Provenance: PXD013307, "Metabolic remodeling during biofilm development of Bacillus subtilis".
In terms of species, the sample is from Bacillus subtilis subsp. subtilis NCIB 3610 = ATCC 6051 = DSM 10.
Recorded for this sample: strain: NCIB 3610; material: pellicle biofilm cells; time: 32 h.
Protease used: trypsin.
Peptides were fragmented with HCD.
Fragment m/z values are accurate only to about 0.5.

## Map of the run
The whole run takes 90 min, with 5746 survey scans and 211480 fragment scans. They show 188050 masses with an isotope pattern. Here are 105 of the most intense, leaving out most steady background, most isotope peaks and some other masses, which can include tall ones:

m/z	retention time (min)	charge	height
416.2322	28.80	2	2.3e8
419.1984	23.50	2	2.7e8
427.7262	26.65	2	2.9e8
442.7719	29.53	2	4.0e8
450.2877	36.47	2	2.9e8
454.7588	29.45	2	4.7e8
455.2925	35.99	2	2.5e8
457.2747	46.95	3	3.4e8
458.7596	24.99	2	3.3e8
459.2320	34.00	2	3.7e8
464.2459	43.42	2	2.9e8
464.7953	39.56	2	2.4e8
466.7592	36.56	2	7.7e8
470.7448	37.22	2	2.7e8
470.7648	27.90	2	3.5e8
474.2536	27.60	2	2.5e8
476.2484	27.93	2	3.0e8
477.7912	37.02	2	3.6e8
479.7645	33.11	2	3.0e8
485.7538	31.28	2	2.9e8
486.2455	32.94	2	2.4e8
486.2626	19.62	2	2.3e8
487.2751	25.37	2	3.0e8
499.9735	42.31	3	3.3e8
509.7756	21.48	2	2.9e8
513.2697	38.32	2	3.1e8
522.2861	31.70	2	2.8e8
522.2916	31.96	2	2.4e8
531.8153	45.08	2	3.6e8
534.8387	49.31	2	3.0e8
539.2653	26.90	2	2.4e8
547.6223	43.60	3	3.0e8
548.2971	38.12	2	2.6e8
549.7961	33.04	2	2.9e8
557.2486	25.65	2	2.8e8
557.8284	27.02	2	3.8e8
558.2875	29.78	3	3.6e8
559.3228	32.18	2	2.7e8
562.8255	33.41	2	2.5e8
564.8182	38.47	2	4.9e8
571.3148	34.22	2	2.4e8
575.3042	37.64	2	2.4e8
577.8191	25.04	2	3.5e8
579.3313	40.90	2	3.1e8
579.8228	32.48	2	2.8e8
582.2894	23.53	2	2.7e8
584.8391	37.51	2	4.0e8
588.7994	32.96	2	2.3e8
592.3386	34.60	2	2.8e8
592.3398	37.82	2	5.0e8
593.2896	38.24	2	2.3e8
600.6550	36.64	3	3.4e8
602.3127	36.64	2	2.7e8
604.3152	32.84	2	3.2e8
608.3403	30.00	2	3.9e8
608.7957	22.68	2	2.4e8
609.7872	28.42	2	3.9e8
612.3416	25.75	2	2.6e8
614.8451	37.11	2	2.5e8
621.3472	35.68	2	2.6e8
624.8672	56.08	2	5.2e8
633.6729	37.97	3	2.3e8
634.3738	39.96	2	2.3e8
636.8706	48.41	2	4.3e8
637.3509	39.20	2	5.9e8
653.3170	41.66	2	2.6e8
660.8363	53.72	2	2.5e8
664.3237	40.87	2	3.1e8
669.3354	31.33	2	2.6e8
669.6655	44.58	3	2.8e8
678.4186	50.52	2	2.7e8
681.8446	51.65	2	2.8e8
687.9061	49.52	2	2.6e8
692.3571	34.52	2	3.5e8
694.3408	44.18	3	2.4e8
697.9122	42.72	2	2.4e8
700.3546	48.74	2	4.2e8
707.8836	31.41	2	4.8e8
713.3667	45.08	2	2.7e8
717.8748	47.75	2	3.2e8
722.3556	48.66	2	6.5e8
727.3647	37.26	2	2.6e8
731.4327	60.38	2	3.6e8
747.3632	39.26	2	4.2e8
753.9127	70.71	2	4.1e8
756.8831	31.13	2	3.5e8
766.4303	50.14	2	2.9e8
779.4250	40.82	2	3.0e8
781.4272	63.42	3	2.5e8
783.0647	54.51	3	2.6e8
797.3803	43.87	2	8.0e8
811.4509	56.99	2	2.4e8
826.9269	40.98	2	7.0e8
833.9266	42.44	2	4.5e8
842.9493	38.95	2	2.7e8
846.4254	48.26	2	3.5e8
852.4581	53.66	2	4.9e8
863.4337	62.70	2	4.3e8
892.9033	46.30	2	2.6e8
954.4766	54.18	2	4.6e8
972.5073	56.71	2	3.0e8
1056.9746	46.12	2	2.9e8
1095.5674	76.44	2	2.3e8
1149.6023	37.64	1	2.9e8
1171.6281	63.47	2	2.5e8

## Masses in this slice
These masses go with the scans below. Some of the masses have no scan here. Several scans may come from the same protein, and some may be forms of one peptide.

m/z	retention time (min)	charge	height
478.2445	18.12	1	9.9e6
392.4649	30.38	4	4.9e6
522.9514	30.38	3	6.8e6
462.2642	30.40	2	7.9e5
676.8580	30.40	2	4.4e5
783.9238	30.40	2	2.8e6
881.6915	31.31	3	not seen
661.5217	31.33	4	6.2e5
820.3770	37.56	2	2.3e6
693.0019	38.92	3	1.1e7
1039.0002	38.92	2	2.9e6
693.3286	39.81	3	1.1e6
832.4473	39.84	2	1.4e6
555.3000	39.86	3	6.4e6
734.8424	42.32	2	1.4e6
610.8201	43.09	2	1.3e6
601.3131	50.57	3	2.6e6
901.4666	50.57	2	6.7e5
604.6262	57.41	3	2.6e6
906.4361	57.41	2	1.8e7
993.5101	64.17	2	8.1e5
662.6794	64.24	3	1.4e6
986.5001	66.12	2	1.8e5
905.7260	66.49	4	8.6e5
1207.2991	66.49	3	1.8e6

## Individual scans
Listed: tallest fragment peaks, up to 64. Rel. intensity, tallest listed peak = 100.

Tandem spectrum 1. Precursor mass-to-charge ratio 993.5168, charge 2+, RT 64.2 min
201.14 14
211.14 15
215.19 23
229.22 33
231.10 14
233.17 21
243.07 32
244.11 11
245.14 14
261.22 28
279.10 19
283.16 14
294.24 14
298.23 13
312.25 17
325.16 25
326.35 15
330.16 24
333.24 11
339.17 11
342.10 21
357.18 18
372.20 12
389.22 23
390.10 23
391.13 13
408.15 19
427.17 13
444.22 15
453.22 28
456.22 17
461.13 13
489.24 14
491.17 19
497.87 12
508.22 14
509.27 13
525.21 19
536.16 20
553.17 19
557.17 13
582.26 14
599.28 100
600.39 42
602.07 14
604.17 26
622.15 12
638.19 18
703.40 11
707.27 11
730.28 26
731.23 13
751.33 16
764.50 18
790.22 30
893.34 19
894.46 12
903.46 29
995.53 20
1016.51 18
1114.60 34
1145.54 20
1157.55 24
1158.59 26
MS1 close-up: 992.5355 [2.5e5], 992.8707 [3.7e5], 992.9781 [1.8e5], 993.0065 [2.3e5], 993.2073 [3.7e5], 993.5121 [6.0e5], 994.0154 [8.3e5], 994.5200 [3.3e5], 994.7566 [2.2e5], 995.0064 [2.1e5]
Leading candidate: TIDEPLTAEIISVWENR, probability 99%
Protein: Uncharacterized protein YdbC (ydbC, P96598)
Peak assignments:
| m/z | ion |
|---|---|
| 215.19 | b2 |
| 312.25 | b3-H2O |
| 330.16 | b3 |
| 604.17 | y4 |
| 703.40 | y5 |
| 764.50 | y13(2+) |
| 790.22 | y6 |
| 903.46 | y7 |
| 1016.51 | y8 |
| 1145.54 | y9 |

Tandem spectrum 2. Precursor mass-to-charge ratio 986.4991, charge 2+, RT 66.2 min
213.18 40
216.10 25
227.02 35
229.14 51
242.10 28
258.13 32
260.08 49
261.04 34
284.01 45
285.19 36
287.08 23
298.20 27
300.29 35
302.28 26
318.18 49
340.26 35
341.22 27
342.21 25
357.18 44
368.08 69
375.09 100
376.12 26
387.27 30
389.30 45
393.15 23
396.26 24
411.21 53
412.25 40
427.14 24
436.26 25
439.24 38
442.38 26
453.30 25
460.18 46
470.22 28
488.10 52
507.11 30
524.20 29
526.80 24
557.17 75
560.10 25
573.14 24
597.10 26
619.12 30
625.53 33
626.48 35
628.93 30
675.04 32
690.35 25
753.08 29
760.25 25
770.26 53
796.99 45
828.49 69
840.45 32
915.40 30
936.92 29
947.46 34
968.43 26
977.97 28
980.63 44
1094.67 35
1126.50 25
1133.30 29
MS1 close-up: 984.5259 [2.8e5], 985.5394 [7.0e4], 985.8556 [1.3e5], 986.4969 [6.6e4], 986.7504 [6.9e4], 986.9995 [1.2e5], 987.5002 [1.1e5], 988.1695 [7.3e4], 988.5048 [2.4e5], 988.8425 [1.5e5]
Leading candidate: MQDLINYFLNYPEALK, probability 99%
Protein: ComX pheromone (comX, P45453)
Peak assignments:
| m/z | ion |
|---|---|
| 242.10 | y2-H2O or b2-H2O |
| 260.08 | y2 |
| 375.09 | b3 |
| 376.12 | b3 iso1 |
| 460.18 | y4 |
| 470.22 | b4-H2O |
| 488.10 | b4 |
| 557.17 | y5 |
| 573.14 | a5 |
| 947.46 | y8 |
| 1094.67 | y9 |

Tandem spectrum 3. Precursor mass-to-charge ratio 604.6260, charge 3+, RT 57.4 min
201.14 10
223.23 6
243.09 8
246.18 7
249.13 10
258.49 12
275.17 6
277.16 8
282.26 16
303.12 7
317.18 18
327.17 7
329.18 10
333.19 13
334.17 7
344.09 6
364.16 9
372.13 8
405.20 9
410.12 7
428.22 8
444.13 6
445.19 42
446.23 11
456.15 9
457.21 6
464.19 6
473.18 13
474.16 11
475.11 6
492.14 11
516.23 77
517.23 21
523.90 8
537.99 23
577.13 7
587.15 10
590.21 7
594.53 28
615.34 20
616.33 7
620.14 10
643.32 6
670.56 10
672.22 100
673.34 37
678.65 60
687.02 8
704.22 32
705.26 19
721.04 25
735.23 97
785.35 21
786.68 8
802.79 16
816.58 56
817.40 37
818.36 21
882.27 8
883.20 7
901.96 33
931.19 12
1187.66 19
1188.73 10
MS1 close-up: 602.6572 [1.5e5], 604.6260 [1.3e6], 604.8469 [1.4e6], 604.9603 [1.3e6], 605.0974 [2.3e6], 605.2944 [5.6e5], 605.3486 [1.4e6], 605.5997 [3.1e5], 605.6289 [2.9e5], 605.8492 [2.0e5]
Leading candidate: TNQEFFDILNQEWK, probability 99%
Protein: Transcription termination factor Rho (rho, Q03222)
Peak assignments:
| m/z | ion |
|---|---|
| 327.17 | b3-NH3 |
| 333.19 | y2 |
| 344.09 | b3 |
| 444.13 | y3-H2O |
| 445.19 | y3-NH3 or a4 |
| 456.15 | b4-NH3 |
| 473.18 | b4 |
| 590.21 | y4 |
| 620.14 | b5 |
| 670.56 | y10(2+) |
| 704.22 | y5 |
| 735.23 | y11(2+) |
| 882.27 | b7 |

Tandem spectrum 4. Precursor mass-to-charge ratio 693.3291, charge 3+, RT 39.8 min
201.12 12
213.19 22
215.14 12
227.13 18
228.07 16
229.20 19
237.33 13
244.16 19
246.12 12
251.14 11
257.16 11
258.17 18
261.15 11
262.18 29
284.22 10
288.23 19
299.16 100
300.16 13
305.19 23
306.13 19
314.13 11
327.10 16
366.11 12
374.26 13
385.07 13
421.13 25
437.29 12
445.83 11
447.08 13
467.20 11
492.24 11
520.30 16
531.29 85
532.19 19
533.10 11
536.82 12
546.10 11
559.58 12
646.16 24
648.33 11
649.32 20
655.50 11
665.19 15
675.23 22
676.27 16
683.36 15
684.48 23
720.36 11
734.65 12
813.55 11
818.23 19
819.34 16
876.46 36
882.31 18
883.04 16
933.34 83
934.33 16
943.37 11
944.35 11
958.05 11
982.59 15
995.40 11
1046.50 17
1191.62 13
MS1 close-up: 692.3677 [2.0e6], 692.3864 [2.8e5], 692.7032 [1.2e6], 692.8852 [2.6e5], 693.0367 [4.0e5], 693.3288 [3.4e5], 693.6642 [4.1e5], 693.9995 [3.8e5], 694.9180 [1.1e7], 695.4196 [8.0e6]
Leading candidate: YYGLLHVEAVN(deam)GDDPESAK, probability 95%
Protein: Transcription termination factor Rho (rho, Q03222)
Peak assignments:
| m/z | ion |
|---|---|
| 201.12 | y2-NH3 |
| 299.16 | a2 |
| 305.19 | y3 |
| 327.10 | b2 |
| 366.11 | b3-H2O |
| 374.26 | b6(2+) |
| 467.20 | y9(2+) |
| 531.29 | y5 |
| 532.19 | y5 iso1 |
| 646.16 | y6 |
| 818.23 | y8 |
| 876.46 | y17(2+) |
| 933.34 | y9 |
| 934.33 | y9 iso1 |
| 1046.50 | b9 |

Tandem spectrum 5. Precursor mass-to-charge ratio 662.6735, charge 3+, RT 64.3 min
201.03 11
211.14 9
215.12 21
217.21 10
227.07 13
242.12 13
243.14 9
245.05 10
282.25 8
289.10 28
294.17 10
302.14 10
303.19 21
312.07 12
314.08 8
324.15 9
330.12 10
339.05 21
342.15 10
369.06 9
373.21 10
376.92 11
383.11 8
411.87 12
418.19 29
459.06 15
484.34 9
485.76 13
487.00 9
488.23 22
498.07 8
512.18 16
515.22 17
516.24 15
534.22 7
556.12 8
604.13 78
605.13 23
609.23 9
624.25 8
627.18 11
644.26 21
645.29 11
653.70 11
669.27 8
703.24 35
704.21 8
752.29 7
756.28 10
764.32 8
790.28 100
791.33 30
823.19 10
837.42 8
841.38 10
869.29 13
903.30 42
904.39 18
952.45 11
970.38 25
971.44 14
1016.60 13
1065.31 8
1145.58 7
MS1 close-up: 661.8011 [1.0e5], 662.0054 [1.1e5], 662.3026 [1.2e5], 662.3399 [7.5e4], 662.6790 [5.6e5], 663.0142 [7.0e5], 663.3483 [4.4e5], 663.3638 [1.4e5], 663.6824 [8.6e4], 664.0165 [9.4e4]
The same neutral mass as scan 1, at another charge and at about the same time. Recurring here: that scan's b3, y4, y5, y6, y7, y8, y9 and y13(2+).
Leading candidate: TIDEPLTAEIISVWENR, probability 90%
Protein: Uncharacterized protein YdbC (ydbC, P96598)
Peak assignments:
| m/z | ion |
|---|---|
| 215.12 | b2 |
| 289.10 | y2 |
| 302.14 | a3 |
| 312.07 | b3-H2O |
| 330.12 | b3 |
| 418.19 | y3 |
| 459.06 | b4 |
| 485.76 | b9(2+) |
| 556.12 | b5 |
| 604.13 | y4 |
| 605.13 | y4 iso1 |
| 609.23 | y10(2+) |
| 669.27 | b6 |
| 703.24 | y5 |
| 704.21 | y5 iso1 |
| 752.29 | b7-H2O |
| 764.32 | y13(2+) |
| 790.28 | y6 |
| 791.33 | y6 iso1 |
| 841.38 | b8 |
| 903.30 | y7 |
| 904.39 | y7 iso1 |
| 970.38 | b9 |
| 971.44 | b9 iso1 |
| 1016.60 | y8 |
| 1065.31 | b10-H2O |
| 1145.58 | y9 |

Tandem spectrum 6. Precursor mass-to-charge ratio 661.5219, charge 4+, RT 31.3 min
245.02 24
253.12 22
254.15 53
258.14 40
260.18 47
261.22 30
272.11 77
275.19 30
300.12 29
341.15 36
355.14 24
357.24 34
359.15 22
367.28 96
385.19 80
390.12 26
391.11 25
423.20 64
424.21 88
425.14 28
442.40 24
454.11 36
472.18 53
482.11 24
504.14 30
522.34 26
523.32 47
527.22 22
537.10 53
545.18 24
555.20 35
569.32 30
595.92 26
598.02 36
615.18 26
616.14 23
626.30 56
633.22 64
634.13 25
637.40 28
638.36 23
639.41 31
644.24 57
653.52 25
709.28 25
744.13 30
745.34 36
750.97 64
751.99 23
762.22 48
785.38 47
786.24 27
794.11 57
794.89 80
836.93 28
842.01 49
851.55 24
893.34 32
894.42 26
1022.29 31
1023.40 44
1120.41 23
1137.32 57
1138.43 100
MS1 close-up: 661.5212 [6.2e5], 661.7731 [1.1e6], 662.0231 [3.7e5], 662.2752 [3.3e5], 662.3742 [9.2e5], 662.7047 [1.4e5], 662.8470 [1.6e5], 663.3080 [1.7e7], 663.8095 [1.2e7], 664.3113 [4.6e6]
Leading candidate: EAYDHFMENEHDSIYEENDQK, probability 99%
Protein: Uncharacterized protein YdbC (ydbC, P96598)
Peak assignments:
| m/z | ion |
|---|---|
| 275.19 | y2 |
| 390.12 | y3 |
| 504.14 | y4 |
| 569.32 | b9(2+) |
| 615.18 | y5-H2O |
| 633.22 | y5 |
| 634.13 | y5 iso1 |
| 762.22 | y6 |
| 1023.40 | b8 |
| 1120.41 | b9-NH3 |
| 1137.32 | b9 |

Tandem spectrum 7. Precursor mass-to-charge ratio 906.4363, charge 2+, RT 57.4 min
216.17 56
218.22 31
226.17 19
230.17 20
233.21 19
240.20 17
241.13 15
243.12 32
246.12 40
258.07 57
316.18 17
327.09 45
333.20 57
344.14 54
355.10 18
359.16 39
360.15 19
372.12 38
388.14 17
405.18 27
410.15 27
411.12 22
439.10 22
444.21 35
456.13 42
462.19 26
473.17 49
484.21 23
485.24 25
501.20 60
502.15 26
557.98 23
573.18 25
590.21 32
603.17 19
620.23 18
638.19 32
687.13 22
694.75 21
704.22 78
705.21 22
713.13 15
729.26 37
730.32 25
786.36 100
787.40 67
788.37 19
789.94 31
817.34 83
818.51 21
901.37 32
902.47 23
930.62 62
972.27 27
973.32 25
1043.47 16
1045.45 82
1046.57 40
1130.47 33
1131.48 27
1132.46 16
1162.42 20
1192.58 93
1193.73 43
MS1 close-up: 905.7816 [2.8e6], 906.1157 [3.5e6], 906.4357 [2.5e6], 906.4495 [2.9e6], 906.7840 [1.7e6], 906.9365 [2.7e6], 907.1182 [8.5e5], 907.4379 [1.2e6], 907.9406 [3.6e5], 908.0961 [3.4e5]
The same neutral mass as scan 3, at another charge and at about the same time. The peaks in common include scan 3's b3, b4, b5, y2, y4 and y5.
Leading candidate: TNQEFFDILNQEWK, probability 99%
Protein: Transcription termination factor Rho (rho, Q03222)
Peak assignments:
| m/z | ion |
|---|---|
| 216.17 | b2 |
| 316.18 | a3 or y2-NH3 |
| 327.09 | b3-NH3 |
| 333.20 | y2 |
| 344.14 | b3 |
| 456.13 | b4-NH3 |
| 462.19 | y3 |
| 473.17 | b4 |
| 573.18 | y4-NH3 |
| 590.21 | y4 |
| 603.17 | b5-NH3 |
| 620.23 | b5 |
| 704.22 | y5 |
| 705.21 | y5 iso1 |
| 817.34 | y6 |
| 818.51 | y6 iso1 |
| 930.62 | y7 |
| 1045.45 | y8 |
| 1046.57 | y8 iso1 |
| 1192.58 | y9 |
| 1193.73 | y9 iso1 |

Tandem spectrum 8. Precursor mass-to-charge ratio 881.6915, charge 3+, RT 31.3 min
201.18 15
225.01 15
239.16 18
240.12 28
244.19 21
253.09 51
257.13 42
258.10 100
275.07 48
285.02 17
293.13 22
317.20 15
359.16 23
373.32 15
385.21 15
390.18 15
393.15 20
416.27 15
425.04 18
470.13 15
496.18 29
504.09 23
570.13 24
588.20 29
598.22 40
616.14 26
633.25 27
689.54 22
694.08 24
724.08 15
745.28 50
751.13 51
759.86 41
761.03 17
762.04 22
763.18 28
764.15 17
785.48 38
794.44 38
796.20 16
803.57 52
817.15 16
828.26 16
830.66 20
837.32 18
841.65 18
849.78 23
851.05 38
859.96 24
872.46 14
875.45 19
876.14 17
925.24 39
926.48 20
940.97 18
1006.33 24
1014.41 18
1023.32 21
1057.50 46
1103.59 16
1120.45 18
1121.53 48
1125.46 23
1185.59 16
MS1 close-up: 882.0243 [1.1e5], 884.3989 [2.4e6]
The same neutral mass as scan 6, in a different charge state and at about the same time. Shared peaks include that scan's b8, y2, y3, y4 and y5.
Leading candidate: EAYDHFMENEHDSIYEENDQK, probability 99%
Protein: Uncharacterized protein YdbC (ydbC, P96598)
Peak assignments:
| m/z | ion |
|---|---|
| 253.09 | y4(2+) |
| 257.13 | y2-H2O |
| 258.10 | y2-NH3 |
| 275.07 | y2 |
| 317.20 | y5(2+) |
| 390.18 | y3 |
| 504.09 | y4 |
| 588.20 | a5 |
| 598.22 | b5-H2O |
| 616.14 | b5 |
| 633.25 | y5 |
| 689.54 | y11(2+) |
| 759.86 | b12(2+) |
| 763.18 | b6 |
| 764.15 | b6 iso1 |
| 794.44 | b13-H2O(2+) |
| 803.57 | b13(2+) |
| 859.96 | b14(2+) |
| 875.45 | y14(2+) |
| 925.24 | y7 |
| 940.97 | y15(2+) |
| 1014.41 | y16(2+) |
| 1023.32 | b8 |
| 1125.46 | y9 |

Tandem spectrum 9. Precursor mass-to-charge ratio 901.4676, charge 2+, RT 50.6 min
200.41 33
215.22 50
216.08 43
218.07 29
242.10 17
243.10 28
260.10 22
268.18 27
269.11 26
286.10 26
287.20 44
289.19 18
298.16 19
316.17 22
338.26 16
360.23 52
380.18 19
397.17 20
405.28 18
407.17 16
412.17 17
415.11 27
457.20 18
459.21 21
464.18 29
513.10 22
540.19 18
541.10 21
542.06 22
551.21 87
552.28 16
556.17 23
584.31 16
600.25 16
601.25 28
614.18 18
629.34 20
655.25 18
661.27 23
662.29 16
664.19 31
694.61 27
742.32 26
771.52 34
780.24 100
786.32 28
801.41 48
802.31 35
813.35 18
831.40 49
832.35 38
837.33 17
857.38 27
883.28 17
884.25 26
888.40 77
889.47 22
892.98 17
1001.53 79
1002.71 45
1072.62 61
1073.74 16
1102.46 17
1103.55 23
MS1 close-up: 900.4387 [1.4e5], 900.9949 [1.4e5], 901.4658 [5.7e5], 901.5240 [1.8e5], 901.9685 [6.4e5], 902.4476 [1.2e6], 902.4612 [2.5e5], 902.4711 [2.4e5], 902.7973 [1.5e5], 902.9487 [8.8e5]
Leading candidate: AQSQWEALSHISGFIK, probability 99%
Protein: Uncharacterized protein YdbC (ydbC, P96598)
Peak assignments:
| m/z | ion |
|---|---|
| 242.10 | y2-H2O |
| 243.10 | y2-NH3 |
| 260.10 | y2 |
| 287.20 | b3 |
| 397.17 | b4-H2O |
| 407.17 | y3 |
| 415.11 | b4 |
| 464.18 | y4 |
| 551.21 | y5 |
| 552.28 | y5 iso1 |
| 584.31 | b5-NH3 |
| 601.25 | b5 |
| 664.19 | y6 |
| 694.61 | y12(2+) |
| 801.41 | y7 or b7 |
| 888.40 | y8 |
| 889.47 | y8 iso1 |
| 1001.53 | y9 |
| 1002.71 | y9 iso1 |
| 1072.62 | y10 |
| 1073.74 | y10 iso1 |

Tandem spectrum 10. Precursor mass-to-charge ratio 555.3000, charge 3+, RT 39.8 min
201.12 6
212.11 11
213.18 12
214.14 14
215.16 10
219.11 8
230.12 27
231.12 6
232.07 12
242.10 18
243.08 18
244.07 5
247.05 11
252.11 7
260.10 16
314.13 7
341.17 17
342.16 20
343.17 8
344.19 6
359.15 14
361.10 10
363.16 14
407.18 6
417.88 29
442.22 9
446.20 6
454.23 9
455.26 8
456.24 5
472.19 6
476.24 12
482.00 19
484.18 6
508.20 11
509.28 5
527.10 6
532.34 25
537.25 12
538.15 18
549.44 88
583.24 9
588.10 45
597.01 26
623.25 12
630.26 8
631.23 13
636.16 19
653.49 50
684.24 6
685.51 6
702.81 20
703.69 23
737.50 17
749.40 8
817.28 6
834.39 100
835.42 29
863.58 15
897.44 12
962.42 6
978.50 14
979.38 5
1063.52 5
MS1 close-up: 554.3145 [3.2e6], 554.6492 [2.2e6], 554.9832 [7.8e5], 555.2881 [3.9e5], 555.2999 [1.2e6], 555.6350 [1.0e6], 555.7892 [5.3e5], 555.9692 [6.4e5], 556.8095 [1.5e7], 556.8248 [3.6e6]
Leading candidate: QMVLETKPNFLSTR, probability 99%
Protein: Transcription termination factor Rho (rho, Q03222)
Peak assignments:
| m/z | ion |
|---|---|
| 232.07 | a2 |
| 242.10 | b2-H2O |
| 260.10 | b2 |
| 341.17 | b3-H2O |
| 342.16 | b3-NH3 |
| 359.15 | b3 |
| 363.16 | y3 |
| 417.88 | y7(2+) |
| 454.23 | b4-H2O |
| 472.19 | b4 |
| 476.24 | y4 |
| 482.00 | y8(2+) |
| 532.34 | y9(2+) |
| 549.44 | precursor-H2O(3+) |
| 583.24 | b5-H2O |
| 597.01 | y10(2+) |
| 623.25 | y5 |
| 653.49 | y11(2+) |
| 684.24 | b6-H2O |
| 702.81 | y12(2+) |
| 737.50 | y6 |
| 834.39 | y7 |
| 835.42 | y7 iso1 |
| 962.42 | y8 |
| 1063.52 | y9 |

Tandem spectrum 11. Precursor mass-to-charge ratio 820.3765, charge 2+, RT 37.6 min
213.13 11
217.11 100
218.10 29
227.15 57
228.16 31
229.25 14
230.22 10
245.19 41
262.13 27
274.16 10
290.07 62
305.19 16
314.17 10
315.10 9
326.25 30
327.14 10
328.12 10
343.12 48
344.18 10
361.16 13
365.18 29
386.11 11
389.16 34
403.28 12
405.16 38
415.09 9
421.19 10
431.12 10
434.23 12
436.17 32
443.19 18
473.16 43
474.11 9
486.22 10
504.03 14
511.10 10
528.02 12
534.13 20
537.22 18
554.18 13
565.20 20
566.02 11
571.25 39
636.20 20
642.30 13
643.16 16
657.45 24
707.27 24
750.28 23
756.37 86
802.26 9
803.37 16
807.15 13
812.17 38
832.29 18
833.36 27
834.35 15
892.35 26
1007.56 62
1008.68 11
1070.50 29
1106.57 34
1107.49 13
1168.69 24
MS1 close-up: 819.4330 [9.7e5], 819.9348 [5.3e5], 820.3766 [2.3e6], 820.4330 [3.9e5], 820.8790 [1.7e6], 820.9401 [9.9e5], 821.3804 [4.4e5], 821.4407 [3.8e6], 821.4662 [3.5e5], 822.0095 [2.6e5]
Leading candidate: MIC(cam)EVDAANAEAFAK, probability 99%
Protein: Uncharacterized protein YdbC (ydbC, P96598)
Peak assignments:
| m/z | ion |
|---|---|
| 217.11 | a2 |
| 227.15 | b2-H2O |
| 245.19 | b2 |
| 365.18 | y3 |
| 405.16 | b3 |
| 436.17 | y4 |
| 534.13 | b4 |
| 565.20 | y5 |
| 636.20 | y6 |
| 750.28 | y7 |
| 803.37 | y8-H2O |
| 812.17 | precursor-NH3(2+) |
| 892.35 | y9 |
| 1007.56 | y10 |
| 1008.68 | y10 iso1 |
| 1106.57 | y11 |
| 1107.49 | y11 iso1 |

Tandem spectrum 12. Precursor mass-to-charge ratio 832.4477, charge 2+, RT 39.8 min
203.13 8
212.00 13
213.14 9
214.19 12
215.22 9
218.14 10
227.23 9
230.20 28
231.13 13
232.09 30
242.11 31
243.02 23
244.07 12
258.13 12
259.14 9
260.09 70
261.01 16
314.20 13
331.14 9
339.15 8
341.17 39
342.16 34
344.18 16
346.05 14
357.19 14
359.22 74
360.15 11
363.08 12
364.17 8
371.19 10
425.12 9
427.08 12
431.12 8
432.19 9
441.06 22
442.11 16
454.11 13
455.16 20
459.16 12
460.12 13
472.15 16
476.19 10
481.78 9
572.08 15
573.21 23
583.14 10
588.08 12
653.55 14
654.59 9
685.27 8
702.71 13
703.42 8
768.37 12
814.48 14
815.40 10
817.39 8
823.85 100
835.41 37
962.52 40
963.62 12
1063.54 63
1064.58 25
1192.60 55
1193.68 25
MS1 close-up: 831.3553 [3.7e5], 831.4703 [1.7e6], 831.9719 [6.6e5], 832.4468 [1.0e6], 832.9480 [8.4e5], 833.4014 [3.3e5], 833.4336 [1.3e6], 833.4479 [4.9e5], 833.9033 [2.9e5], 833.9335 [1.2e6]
Same neutral mass as scan 10, in a different charge state and at about the same time. Shared peaks include scan 10's b3, b4, y3, y4, y8, y8(2+), y9 and y11(2+).
Leading candidate: QMVLETKPNFLSTR, probability 99%
Protein: Transcription termination factor Rho (rho, Q03222)
Peak assignments:
| m/z | ion |
|---|---|
| 232.09 | a2 |
| 242.11 | b2-H2O |
| 258.13 | y2-H2O |
| 260.09 | b2 |
| 331.14 | a3 |
| 341.17 | b3-H2O |
| 359.22 | b3 |
| 360.15 | b3 iso1 |
| 363.08 | y3 |
| 455.16 | b4-NH3 |
| 472.15 | b4 |
| 476.19 | y4 |
| 481.78 | y8(2+) |
| 573.21 | a5 |
| 653.55 | y11(2+) |
| 685.27 | b6-NH3 |
| 768.37 | y13(2+) |
| 817.39 | y7-NH3 |
| 823.85 | precursor-H2O(2+) |
| 962.52 | y8 |
| 963.62 | y8 iso1 |
| 1063.54 | y9 |
| 1064.58 | y9 iso1 |
| 1192.60 | y10 |
| 1193.68 | y10 iso1 |

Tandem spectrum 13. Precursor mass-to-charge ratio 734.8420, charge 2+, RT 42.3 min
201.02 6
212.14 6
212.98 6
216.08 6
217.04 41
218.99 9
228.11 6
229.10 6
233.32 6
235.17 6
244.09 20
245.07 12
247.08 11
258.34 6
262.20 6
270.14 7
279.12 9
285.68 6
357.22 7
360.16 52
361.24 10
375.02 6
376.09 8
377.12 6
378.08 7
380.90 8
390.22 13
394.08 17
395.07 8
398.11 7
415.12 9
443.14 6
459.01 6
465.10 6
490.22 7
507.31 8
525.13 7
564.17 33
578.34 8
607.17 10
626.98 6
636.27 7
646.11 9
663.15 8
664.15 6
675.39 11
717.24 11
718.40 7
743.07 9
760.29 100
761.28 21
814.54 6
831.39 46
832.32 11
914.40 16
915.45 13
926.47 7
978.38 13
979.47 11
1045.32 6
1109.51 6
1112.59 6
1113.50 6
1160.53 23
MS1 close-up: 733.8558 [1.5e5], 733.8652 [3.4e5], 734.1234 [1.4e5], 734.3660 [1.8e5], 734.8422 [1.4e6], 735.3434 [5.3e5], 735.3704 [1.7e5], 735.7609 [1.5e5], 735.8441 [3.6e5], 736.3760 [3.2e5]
Leading candidate: IMDMM(ox)APVGFGQR, probability 90%
Protein: Transcription termination factor Rho (rho, Q03222)
Peak assignments:
| m/z | ion |
|---|---|
| 217.04 | a2 |
| 245.07 | b2 |
| 360.16 | y3 or b3 |
| 380.90 | y7(2+) |
| 490.22 | y4-NH3 |
| 507.31 | y4 |
| 564.17 | y5 |
| 760.29 | y7 |
| 761.28 | y7 iso1 |
| 831.39 | y8 |
| 832.32 | y8 iso1 |
| 978.38 | y9 |

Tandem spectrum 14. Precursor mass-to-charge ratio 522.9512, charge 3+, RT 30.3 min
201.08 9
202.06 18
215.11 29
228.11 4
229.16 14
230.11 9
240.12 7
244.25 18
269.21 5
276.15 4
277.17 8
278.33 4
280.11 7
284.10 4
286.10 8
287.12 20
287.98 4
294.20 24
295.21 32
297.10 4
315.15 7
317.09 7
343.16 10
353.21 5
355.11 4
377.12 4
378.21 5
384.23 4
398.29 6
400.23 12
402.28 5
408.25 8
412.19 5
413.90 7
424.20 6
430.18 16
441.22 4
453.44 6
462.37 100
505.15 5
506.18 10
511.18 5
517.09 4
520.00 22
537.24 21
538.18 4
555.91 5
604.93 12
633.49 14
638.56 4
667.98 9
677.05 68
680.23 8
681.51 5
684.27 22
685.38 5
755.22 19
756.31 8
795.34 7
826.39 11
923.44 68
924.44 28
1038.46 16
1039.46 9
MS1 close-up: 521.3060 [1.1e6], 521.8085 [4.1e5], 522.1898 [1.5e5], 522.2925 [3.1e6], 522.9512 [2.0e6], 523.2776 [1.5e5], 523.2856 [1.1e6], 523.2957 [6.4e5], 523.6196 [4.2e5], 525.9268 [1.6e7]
Leading candidate: TLSGGIDPAAFHRPK, probability 99%
Protein: Transcription termination factor Rho (rho, Q03222)
Peak assignments:
| m/z | ion |
|---|---|
| 215.11 | b2 |
| 269.21 | y4(2+) |
| 284.10 | b3-H2O |
| 400.23 | y3 |
| 413.90 | y7(2+) |
| 462.37 | y8(2+) |
| 520.00 | y9(2+) |
| 537.24 | y4 |
| 538.18 | y4 iso1 |
| 604.93 | y11(2+) |
| 633.49 | y12(2+) |
| 667.98 | y13-H2O(2+) |
| 677.05 | y13(2+) |
| 684.27 | y5 |
| 685.38 | y5 iso1 |
| 755.22 | y6 |
| 756.31 | y6 iso1 |
| 826.39 | y7 |
| 923.44 | y8 |
| 924.44 | y8 iso1 |
| 1038.46 | y9 |
| 1039.46 | y9 iso1 |

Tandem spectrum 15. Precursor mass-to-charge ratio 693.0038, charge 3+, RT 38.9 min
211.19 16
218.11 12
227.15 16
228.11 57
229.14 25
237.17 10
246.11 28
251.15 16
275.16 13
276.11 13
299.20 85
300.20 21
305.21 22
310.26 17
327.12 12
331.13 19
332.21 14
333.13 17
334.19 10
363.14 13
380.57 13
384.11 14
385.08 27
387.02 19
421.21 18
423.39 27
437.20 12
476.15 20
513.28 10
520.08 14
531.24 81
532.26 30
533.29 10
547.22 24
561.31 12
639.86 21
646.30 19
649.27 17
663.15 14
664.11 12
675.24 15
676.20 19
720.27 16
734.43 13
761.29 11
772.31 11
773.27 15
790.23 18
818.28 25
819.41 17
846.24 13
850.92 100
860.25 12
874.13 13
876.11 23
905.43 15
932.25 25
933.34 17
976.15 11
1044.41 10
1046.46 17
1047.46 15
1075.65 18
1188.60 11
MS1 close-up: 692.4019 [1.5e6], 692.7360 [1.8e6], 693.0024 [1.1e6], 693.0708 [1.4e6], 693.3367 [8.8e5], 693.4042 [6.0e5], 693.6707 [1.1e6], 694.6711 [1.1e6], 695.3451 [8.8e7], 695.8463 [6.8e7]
Relative to scan 4, the neutral mass is about 0.98 Da lighter. Recurring here: scan 4's b2, b9, y3, y5, y6, y8 and y17(2+).
Leading candidate: YYGLLHVEAVNGDDPESAK, probability 99%
Protein: Transcription termination factor Rho (rho, Q03222)
Peak assignments:
| m/z | ion |
|---|---|
| 218.11 | y2 |
| 299.20 | a2 |
| 305.21 | y3 |
| 327.12 | b2 |
| 384.11 | b3 |
| 513.28 | y5-H2O |
| 531.24 | y5 |
| 532.26 | y5 iso1 |
| 646.30 | y6 |
| 734.43 | y14(2+) |
| 761.29 | y7 |
| 818.28 | y8 |
| 876.11 | y17(2+) |
| 1046.46 | b9 |

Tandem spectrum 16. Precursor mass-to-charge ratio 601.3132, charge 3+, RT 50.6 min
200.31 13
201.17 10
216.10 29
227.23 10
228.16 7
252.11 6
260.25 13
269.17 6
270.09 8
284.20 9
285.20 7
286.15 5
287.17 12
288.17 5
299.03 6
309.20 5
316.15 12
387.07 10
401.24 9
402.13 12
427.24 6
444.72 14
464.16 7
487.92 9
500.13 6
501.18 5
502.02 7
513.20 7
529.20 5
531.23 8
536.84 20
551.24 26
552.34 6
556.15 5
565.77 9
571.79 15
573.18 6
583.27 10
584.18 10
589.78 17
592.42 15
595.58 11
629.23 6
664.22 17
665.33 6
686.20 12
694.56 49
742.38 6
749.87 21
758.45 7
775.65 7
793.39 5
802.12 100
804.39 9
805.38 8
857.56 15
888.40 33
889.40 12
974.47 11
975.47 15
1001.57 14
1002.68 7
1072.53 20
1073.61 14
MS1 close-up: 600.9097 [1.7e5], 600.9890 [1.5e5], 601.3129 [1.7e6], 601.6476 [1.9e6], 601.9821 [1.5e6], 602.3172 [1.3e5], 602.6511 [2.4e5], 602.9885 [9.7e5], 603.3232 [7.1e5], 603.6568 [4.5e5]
The same neutral mass as scan 9, at another charge and at about the same time. The peaks in common include scan 9's b3, y2, y4, y5, y6, y8, y10 and y12(2+).
Leading candidate: AQSQWEALSHISGFIK, probability 99%
Protein: Uncharacterized protein YdbC (ydbC, P96598)
Peak assignments:
| m/z | ion |
|---|---|
| 260.25 | y2 |
| 269.17 | b3-H2O |
| 270.09 | b3-NH3 |
| 287.17 | b3 |
| 444.72 | y8(2+) |
| 464.16 | y4 |
| 536.84 | y10(2+) |
| 551.24 | y5 |
| 552.34 | y5 iso1 |
| 583.27 | b5-H2O |
| 592.42 | y11-H2O(2+) |
| 595.58 | precursor-H2O(3+) |
| 664.22 | y6 |
| 665.33 | y6 iso1 |
| 694.56 | y12(2+) |
| 758.45 | y13(2+) |
| 802.12 | y14(2+) |
| 888.40 | y8 |
| 889.40 | y8 iso1 |
| 1001.57 | y9 or b9 |
| 1072.53 | y10 |
| 1073.61 | y10 iso1 |

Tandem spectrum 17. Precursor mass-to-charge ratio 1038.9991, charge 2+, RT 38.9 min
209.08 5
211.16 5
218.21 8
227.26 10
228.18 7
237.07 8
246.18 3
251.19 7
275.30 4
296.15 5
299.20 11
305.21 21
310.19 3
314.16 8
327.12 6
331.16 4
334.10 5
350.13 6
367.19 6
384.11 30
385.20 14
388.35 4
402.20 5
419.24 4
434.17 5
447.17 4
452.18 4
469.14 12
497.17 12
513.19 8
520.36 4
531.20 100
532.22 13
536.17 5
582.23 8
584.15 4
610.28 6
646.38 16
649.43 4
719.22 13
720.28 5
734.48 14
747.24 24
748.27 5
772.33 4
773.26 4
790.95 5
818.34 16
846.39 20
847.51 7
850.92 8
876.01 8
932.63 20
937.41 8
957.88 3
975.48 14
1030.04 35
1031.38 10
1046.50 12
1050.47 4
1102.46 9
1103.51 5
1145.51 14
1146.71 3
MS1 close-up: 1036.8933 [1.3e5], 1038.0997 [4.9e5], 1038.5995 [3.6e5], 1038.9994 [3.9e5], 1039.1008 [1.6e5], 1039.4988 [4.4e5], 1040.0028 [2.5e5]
Same neutral mass as scan 15, in a different charge state and at about the same time. The peaks in common include that scan's b9, y2, y3, y5, y6, y8, y14(2+) and y17(2+).
Leading candidate: YYGLLHVEAVNGDDPESAK, probability 99%
Protein: Transcription termination factor Rho (rho, Q03222)
Peak assignments:
| m/z | ion |
|---|---|
| 218.21 | y2 |
| 299.20 | a2 |
| 305.21 | y3 |
| 327.12 | b2 |
| 384.11 | b3 |
| 434.17 | y4 |
| 469.14 | a4 |
| 497.17 | b4 |
| 513.19 | y5-H2O |
| 531.20 | y5 |
| 532.22 | y5 iso1 |
| 582.23 | a5 |
| 610.28 | b5 |
| 646.38 | y6 |
| 734.48 | y14(2+) |
| 747.24 | b6 |
| 748.27 | b6 iso1 |
| 790.95 | y15(2+) |
| 818.34 | y8 |
| 846.39 | b7 |
| 876.01 | y17(2+) |
| 975.48 | b8 |
| 1030.04 | precursor-H2O(2+) |
| 1031.38 | y10 |
| 1046.50 | b9 |
| 1102.46 | y11 |
| 1103.51 | y11 iso1 |
| 1145.51 | b10 |
| 1146.71 | b10 iso1 |

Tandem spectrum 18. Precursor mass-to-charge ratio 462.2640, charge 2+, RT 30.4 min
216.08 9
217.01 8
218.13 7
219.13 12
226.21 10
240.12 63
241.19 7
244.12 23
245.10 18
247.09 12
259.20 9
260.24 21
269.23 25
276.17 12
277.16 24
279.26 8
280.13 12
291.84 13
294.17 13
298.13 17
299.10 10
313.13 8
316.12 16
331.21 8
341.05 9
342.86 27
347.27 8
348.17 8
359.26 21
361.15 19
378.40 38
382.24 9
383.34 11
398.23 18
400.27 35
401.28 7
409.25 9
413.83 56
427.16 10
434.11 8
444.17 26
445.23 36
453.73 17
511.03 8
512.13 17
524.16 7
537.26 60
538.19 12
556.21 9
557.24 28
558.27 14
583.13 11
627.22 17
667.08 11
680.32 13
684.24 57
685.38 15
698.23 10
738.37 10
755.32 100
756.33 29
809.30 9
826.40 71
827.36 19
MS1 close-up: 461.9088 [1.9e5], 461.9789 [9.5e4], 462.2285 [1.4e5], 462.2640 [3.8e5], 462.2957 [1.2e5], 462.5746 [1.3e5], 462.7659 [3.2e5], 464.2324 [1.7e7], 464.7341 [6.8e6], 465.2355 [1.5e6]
Compared with scan 14, the neutral mass is about 643.32 Da lighter. The two peak together, so the shorter may have broken off the longer in the ion source. The peaks in common include scan 14's y3, y4, y4(2+), y5, y6, y7 and y7(2+).
Leading candidate: PAAFHRPK, probability 99%
Protein: Transcription termination factor Rho (rho, Q03222)
Peak assignments:
| m/z | ion |
|---|---|
| 240.12 | b3 |
| 244.12 | y2 |
| 269.23 | y4(2+) |
| 342.86 | y5(2+) |
| 378.40 | y6(2+) |
| 382.24 | y3-H2O |
| 400.27 | y3 |
| 401.28 | y3 iso1 |
| 413.83 | y7(2+) |
| 524.16 | b5 |
| 537.26 | y4 |
| 538.19 | y4 iso1 |
| 680.32 | b6 |
| 684.24 | y5 |
| 685.38 | y5 iso1 |
| 738.37 | y6-NH3 |
| 755.32 | y6 |
| 756.33 | y6 iso1 |
| 826.40 | y7 |
| 827.36 | y7 iso1 |

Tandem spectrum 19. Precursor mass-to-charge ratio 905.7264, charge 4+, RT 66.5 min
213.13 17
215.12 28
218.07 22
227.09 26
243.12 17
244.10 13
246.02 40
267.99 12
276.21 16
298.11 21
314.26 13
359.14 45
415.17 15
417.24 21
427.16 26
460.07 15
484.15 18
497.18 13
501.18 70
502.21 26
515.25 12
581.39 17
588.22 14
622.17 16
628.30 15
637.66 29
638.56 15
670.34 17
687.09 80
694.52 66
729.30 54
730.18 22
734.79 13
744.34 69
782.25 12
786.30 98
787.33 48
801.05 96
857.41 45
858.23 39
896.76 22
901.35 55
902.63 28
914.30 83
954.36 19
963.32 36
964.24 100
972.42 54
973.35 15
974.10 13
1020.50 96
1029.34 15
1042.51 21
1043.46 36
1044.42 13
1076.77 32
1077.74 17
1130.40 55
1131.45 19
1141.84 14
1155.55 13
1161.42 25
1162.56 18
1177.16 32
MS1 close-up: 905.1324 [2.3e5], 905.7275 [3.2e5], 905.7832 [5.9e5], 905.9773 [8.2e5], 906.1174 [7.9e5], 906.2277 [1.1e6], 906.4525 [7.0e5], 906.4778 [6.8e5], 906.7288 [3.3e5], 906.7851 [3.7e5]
Leading candidate: EIANSITANQPEAELIVLLIDERPEEVTDIER, probability 99%
Protein: Transcription termination factor Rho (rho, Q03222)
Peak assignments:
| m/z | ion |
|---|---|
| 215.12 | a2 |
| 243.12 | b2 |
| 314.26 | b3 |
| 417.24 | y3 |
| 497.18 | b5-H2O |
| 515.25 | b5 |
| 628.30 | b6 |
| 687.09 | y11(2+) |
| 729.30 | b7 |
| 730.18 | b7 iso1 |
| 744.34 | y12(2+) |
| 801.05 | y13(2+) |
| 857.41 | y14(2+) |
| 901.35 | precursor-H2O(4+) |
| 914.30 | b9 or y15(2+) |
| 954.36 | b18(2+) or y16-H2O(2+) |
| 963.32 | y16(2+) |
| 1020.50 | y17(2+) |
| 1042.51 | b10 |
| 1076.77 | y18(2+) |

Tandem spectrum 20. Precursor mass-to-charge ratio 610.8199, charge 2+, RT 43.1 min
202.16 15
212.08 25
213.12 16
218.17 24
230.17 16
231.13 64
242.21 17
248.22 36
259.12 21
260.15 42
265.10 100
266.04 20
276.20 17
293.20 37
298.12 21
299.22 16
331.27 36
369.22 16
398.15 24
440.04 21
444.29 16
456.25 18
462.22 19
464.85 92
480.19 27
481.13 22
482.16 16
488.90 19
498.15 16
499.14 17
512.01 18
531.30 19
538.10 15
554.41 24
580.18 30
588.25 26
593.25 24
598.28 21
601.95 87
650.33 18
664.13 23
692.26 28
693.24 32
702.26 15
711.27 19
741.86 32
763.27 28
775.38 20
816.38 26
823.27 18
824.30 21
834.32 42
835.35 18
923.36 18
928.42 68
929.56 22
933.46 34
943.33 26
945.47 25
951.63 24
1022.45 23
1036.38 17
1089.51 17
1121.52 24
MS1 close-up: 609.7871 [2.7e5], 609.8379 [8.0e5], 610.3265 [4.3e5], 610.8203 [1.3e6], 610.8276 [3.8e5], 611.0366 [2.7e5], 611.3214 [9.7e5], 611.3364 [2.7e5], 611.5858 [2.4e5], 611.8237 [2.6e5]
Leading candidate: YEPNWTVLKA, probability 50%
Protein: Uncharacterized protein YdbC (ydbC, P96598), if the peptide is right
Peak assignments:
| m/z | ion |
|---|---|
| 218.17 | y2 |
| 265.10 | a2 |
| 293.20 | b2 |
| 331.27 | y3 |
| 464.85 | y8(2+) |
| 531.30 | y5 |
| 601.95 | precursor-H2O(2+) |
| 928.42 | y8 |
| 929.56 | y8 iso1 |

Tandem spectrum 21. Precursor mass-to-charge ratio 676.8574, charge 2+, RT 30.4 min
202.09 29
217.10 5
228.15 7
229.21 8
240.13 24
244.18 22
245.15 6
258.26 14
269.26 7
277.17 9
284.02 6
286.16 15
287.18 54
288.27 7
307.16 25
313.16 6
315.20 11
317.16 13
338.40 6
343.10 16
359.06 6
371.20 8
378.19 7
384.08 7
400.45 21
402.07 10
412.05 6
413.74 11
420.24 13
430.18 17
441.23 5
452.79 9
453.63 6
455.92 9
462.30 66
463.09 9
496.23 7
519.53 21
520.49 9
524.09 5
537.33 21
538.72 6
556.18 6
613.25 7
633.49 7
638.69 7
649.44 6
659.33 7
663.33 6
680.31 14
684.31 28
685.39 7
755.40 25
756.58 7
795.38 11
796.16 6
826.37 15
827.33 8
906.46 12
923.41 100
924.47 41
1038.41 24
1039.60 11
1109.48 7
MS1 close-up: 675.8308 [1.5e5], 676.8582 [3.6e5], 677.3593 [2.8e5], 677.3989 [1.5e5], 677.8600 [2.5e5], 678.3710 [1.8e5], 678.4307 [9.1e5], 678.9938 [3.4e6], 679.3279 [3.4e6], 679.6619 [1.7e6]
Relative to scan 14, this peptide measures about 214.13 Da lighter. The two peak together, so the shorter may have broken off the longer in the ion source. The peaks in common include that scan's y5, y6, y7, y7(2+), y8, y8(2+), y9 and y12(2+).
Leading candidate: SGGIDPAAFHRPK, probability 99%
Protein: Transcription termination factor Rho (rho, Q03222)
Peak assignments:
| m/z | ion |
|---|---|
| 202.09 | b3 |
| 244.18 | y2 |
| 287.18 | a4 |
| 315.20 | b4 |
| 378.19 | y6(2+) |
| 400.45 | y3 |
| 402.07 | a5 |
| 412.05 | b5-H2O |
| 413.74 | y7(2+) |
| 430.18 | b5 |
| 462.30 | y8(2+) |
| 537.33 | y4 |
| 633.49 | y12(2+) |
| 684.31 | y5 |
| 685.39 | y5 iso1 |
| 755.40 | y6 |
| 756.58 | y6 iso1 |
| 826.37 | y7 |
| 827.33 | y7 iso1 |
| 906.46 | y8-NH3 |
| 923.41 | y8 |
| 924.47 | y8 iso1 |
| 1038.41 | y9 |
| 1039.60 | y9 iso1 |
| 1109.48 | b11 |

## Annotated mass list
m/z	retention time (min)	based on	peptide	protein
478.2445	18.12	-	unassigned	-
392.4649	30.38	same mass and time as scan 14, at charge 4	TLSGGIDPAAFHRPK	rho
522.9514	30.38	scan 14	TLSGGIDPAAFHRPK	rho
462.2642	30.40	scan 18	PAAFHRPK	rho
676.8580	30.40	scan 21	SGGIDPAAFHRPK	rho
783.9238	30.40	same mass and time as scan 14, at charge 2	TLSGGIDPAAFHRPK	rho
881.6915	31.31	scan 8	EAYDHFMENEHDSIYEENDQK	ydbC
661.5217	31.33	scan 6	EAYDHFMENEHDSIYEENDQK	ydbC
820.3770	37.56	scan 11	MIC(cam)EVDAANAEAFAK	ydbC
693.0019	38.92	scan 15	YYGLLHVEAVNGDDPESAK	rho
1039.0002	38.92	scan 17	YYGLLHVEAVNGDDPESAK	rho
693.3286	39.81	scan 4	YYGLLHVEAVN(deam)GDDPESAK	rho
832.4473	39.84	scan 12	QMVLETKPNFLSTR	rho
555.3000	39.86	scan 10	QMVLETKPNFLSTR	rho
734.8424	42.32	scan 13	IMDMM(ox)APVGFGQR	rho
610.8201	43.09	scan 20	YEPNWTVLKA (only a guess)	ydbC, if the peptide is right
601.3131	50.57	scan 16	AQSQWEALSHISGFIK	ydbC
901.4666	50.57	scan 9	AQSQWEALSHISGFIK	ydbC
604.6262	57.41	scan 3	TNQEFFDILNQEWK	rho
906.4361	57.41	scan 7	TNQEFFDILNQEWK	rho
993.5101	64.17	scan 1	TIDEPLTAEIISVWENR	ydbC
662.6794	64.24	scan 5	TIDEPLTAEIISVWENR	ydbC
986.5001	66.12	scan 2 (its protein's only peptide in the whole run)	MQDLINYFLNYPEALK	comX (rests on one peptide)
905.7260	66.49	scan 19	EIANSITANQPEAELIVLLIDERPEEVTDIER	rho
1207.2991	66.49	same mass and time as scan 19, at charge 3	EIANSITANQPEAELIVLLIDERPEEVTDIER	rho

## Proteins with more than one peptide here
- Scans 1, 5, 6, 8, 9, 11 and 16: 4 peptides of Uncharacterized protein YdbC (ydbC, P96598). These scans cover residues 6-36 and 44-81 of its 119 residues. Scan 20 may belong here too.
- Scans 3, 4, 7, 10, 12, 13, 14, 15, 17, 18, 19 and 21: 8 peptides of Transcription termination factor Rho (rho, Q03222). These scans cover residues 112-130, 146-172, 189-220, 283-297 and 405-418 of its 427 residues.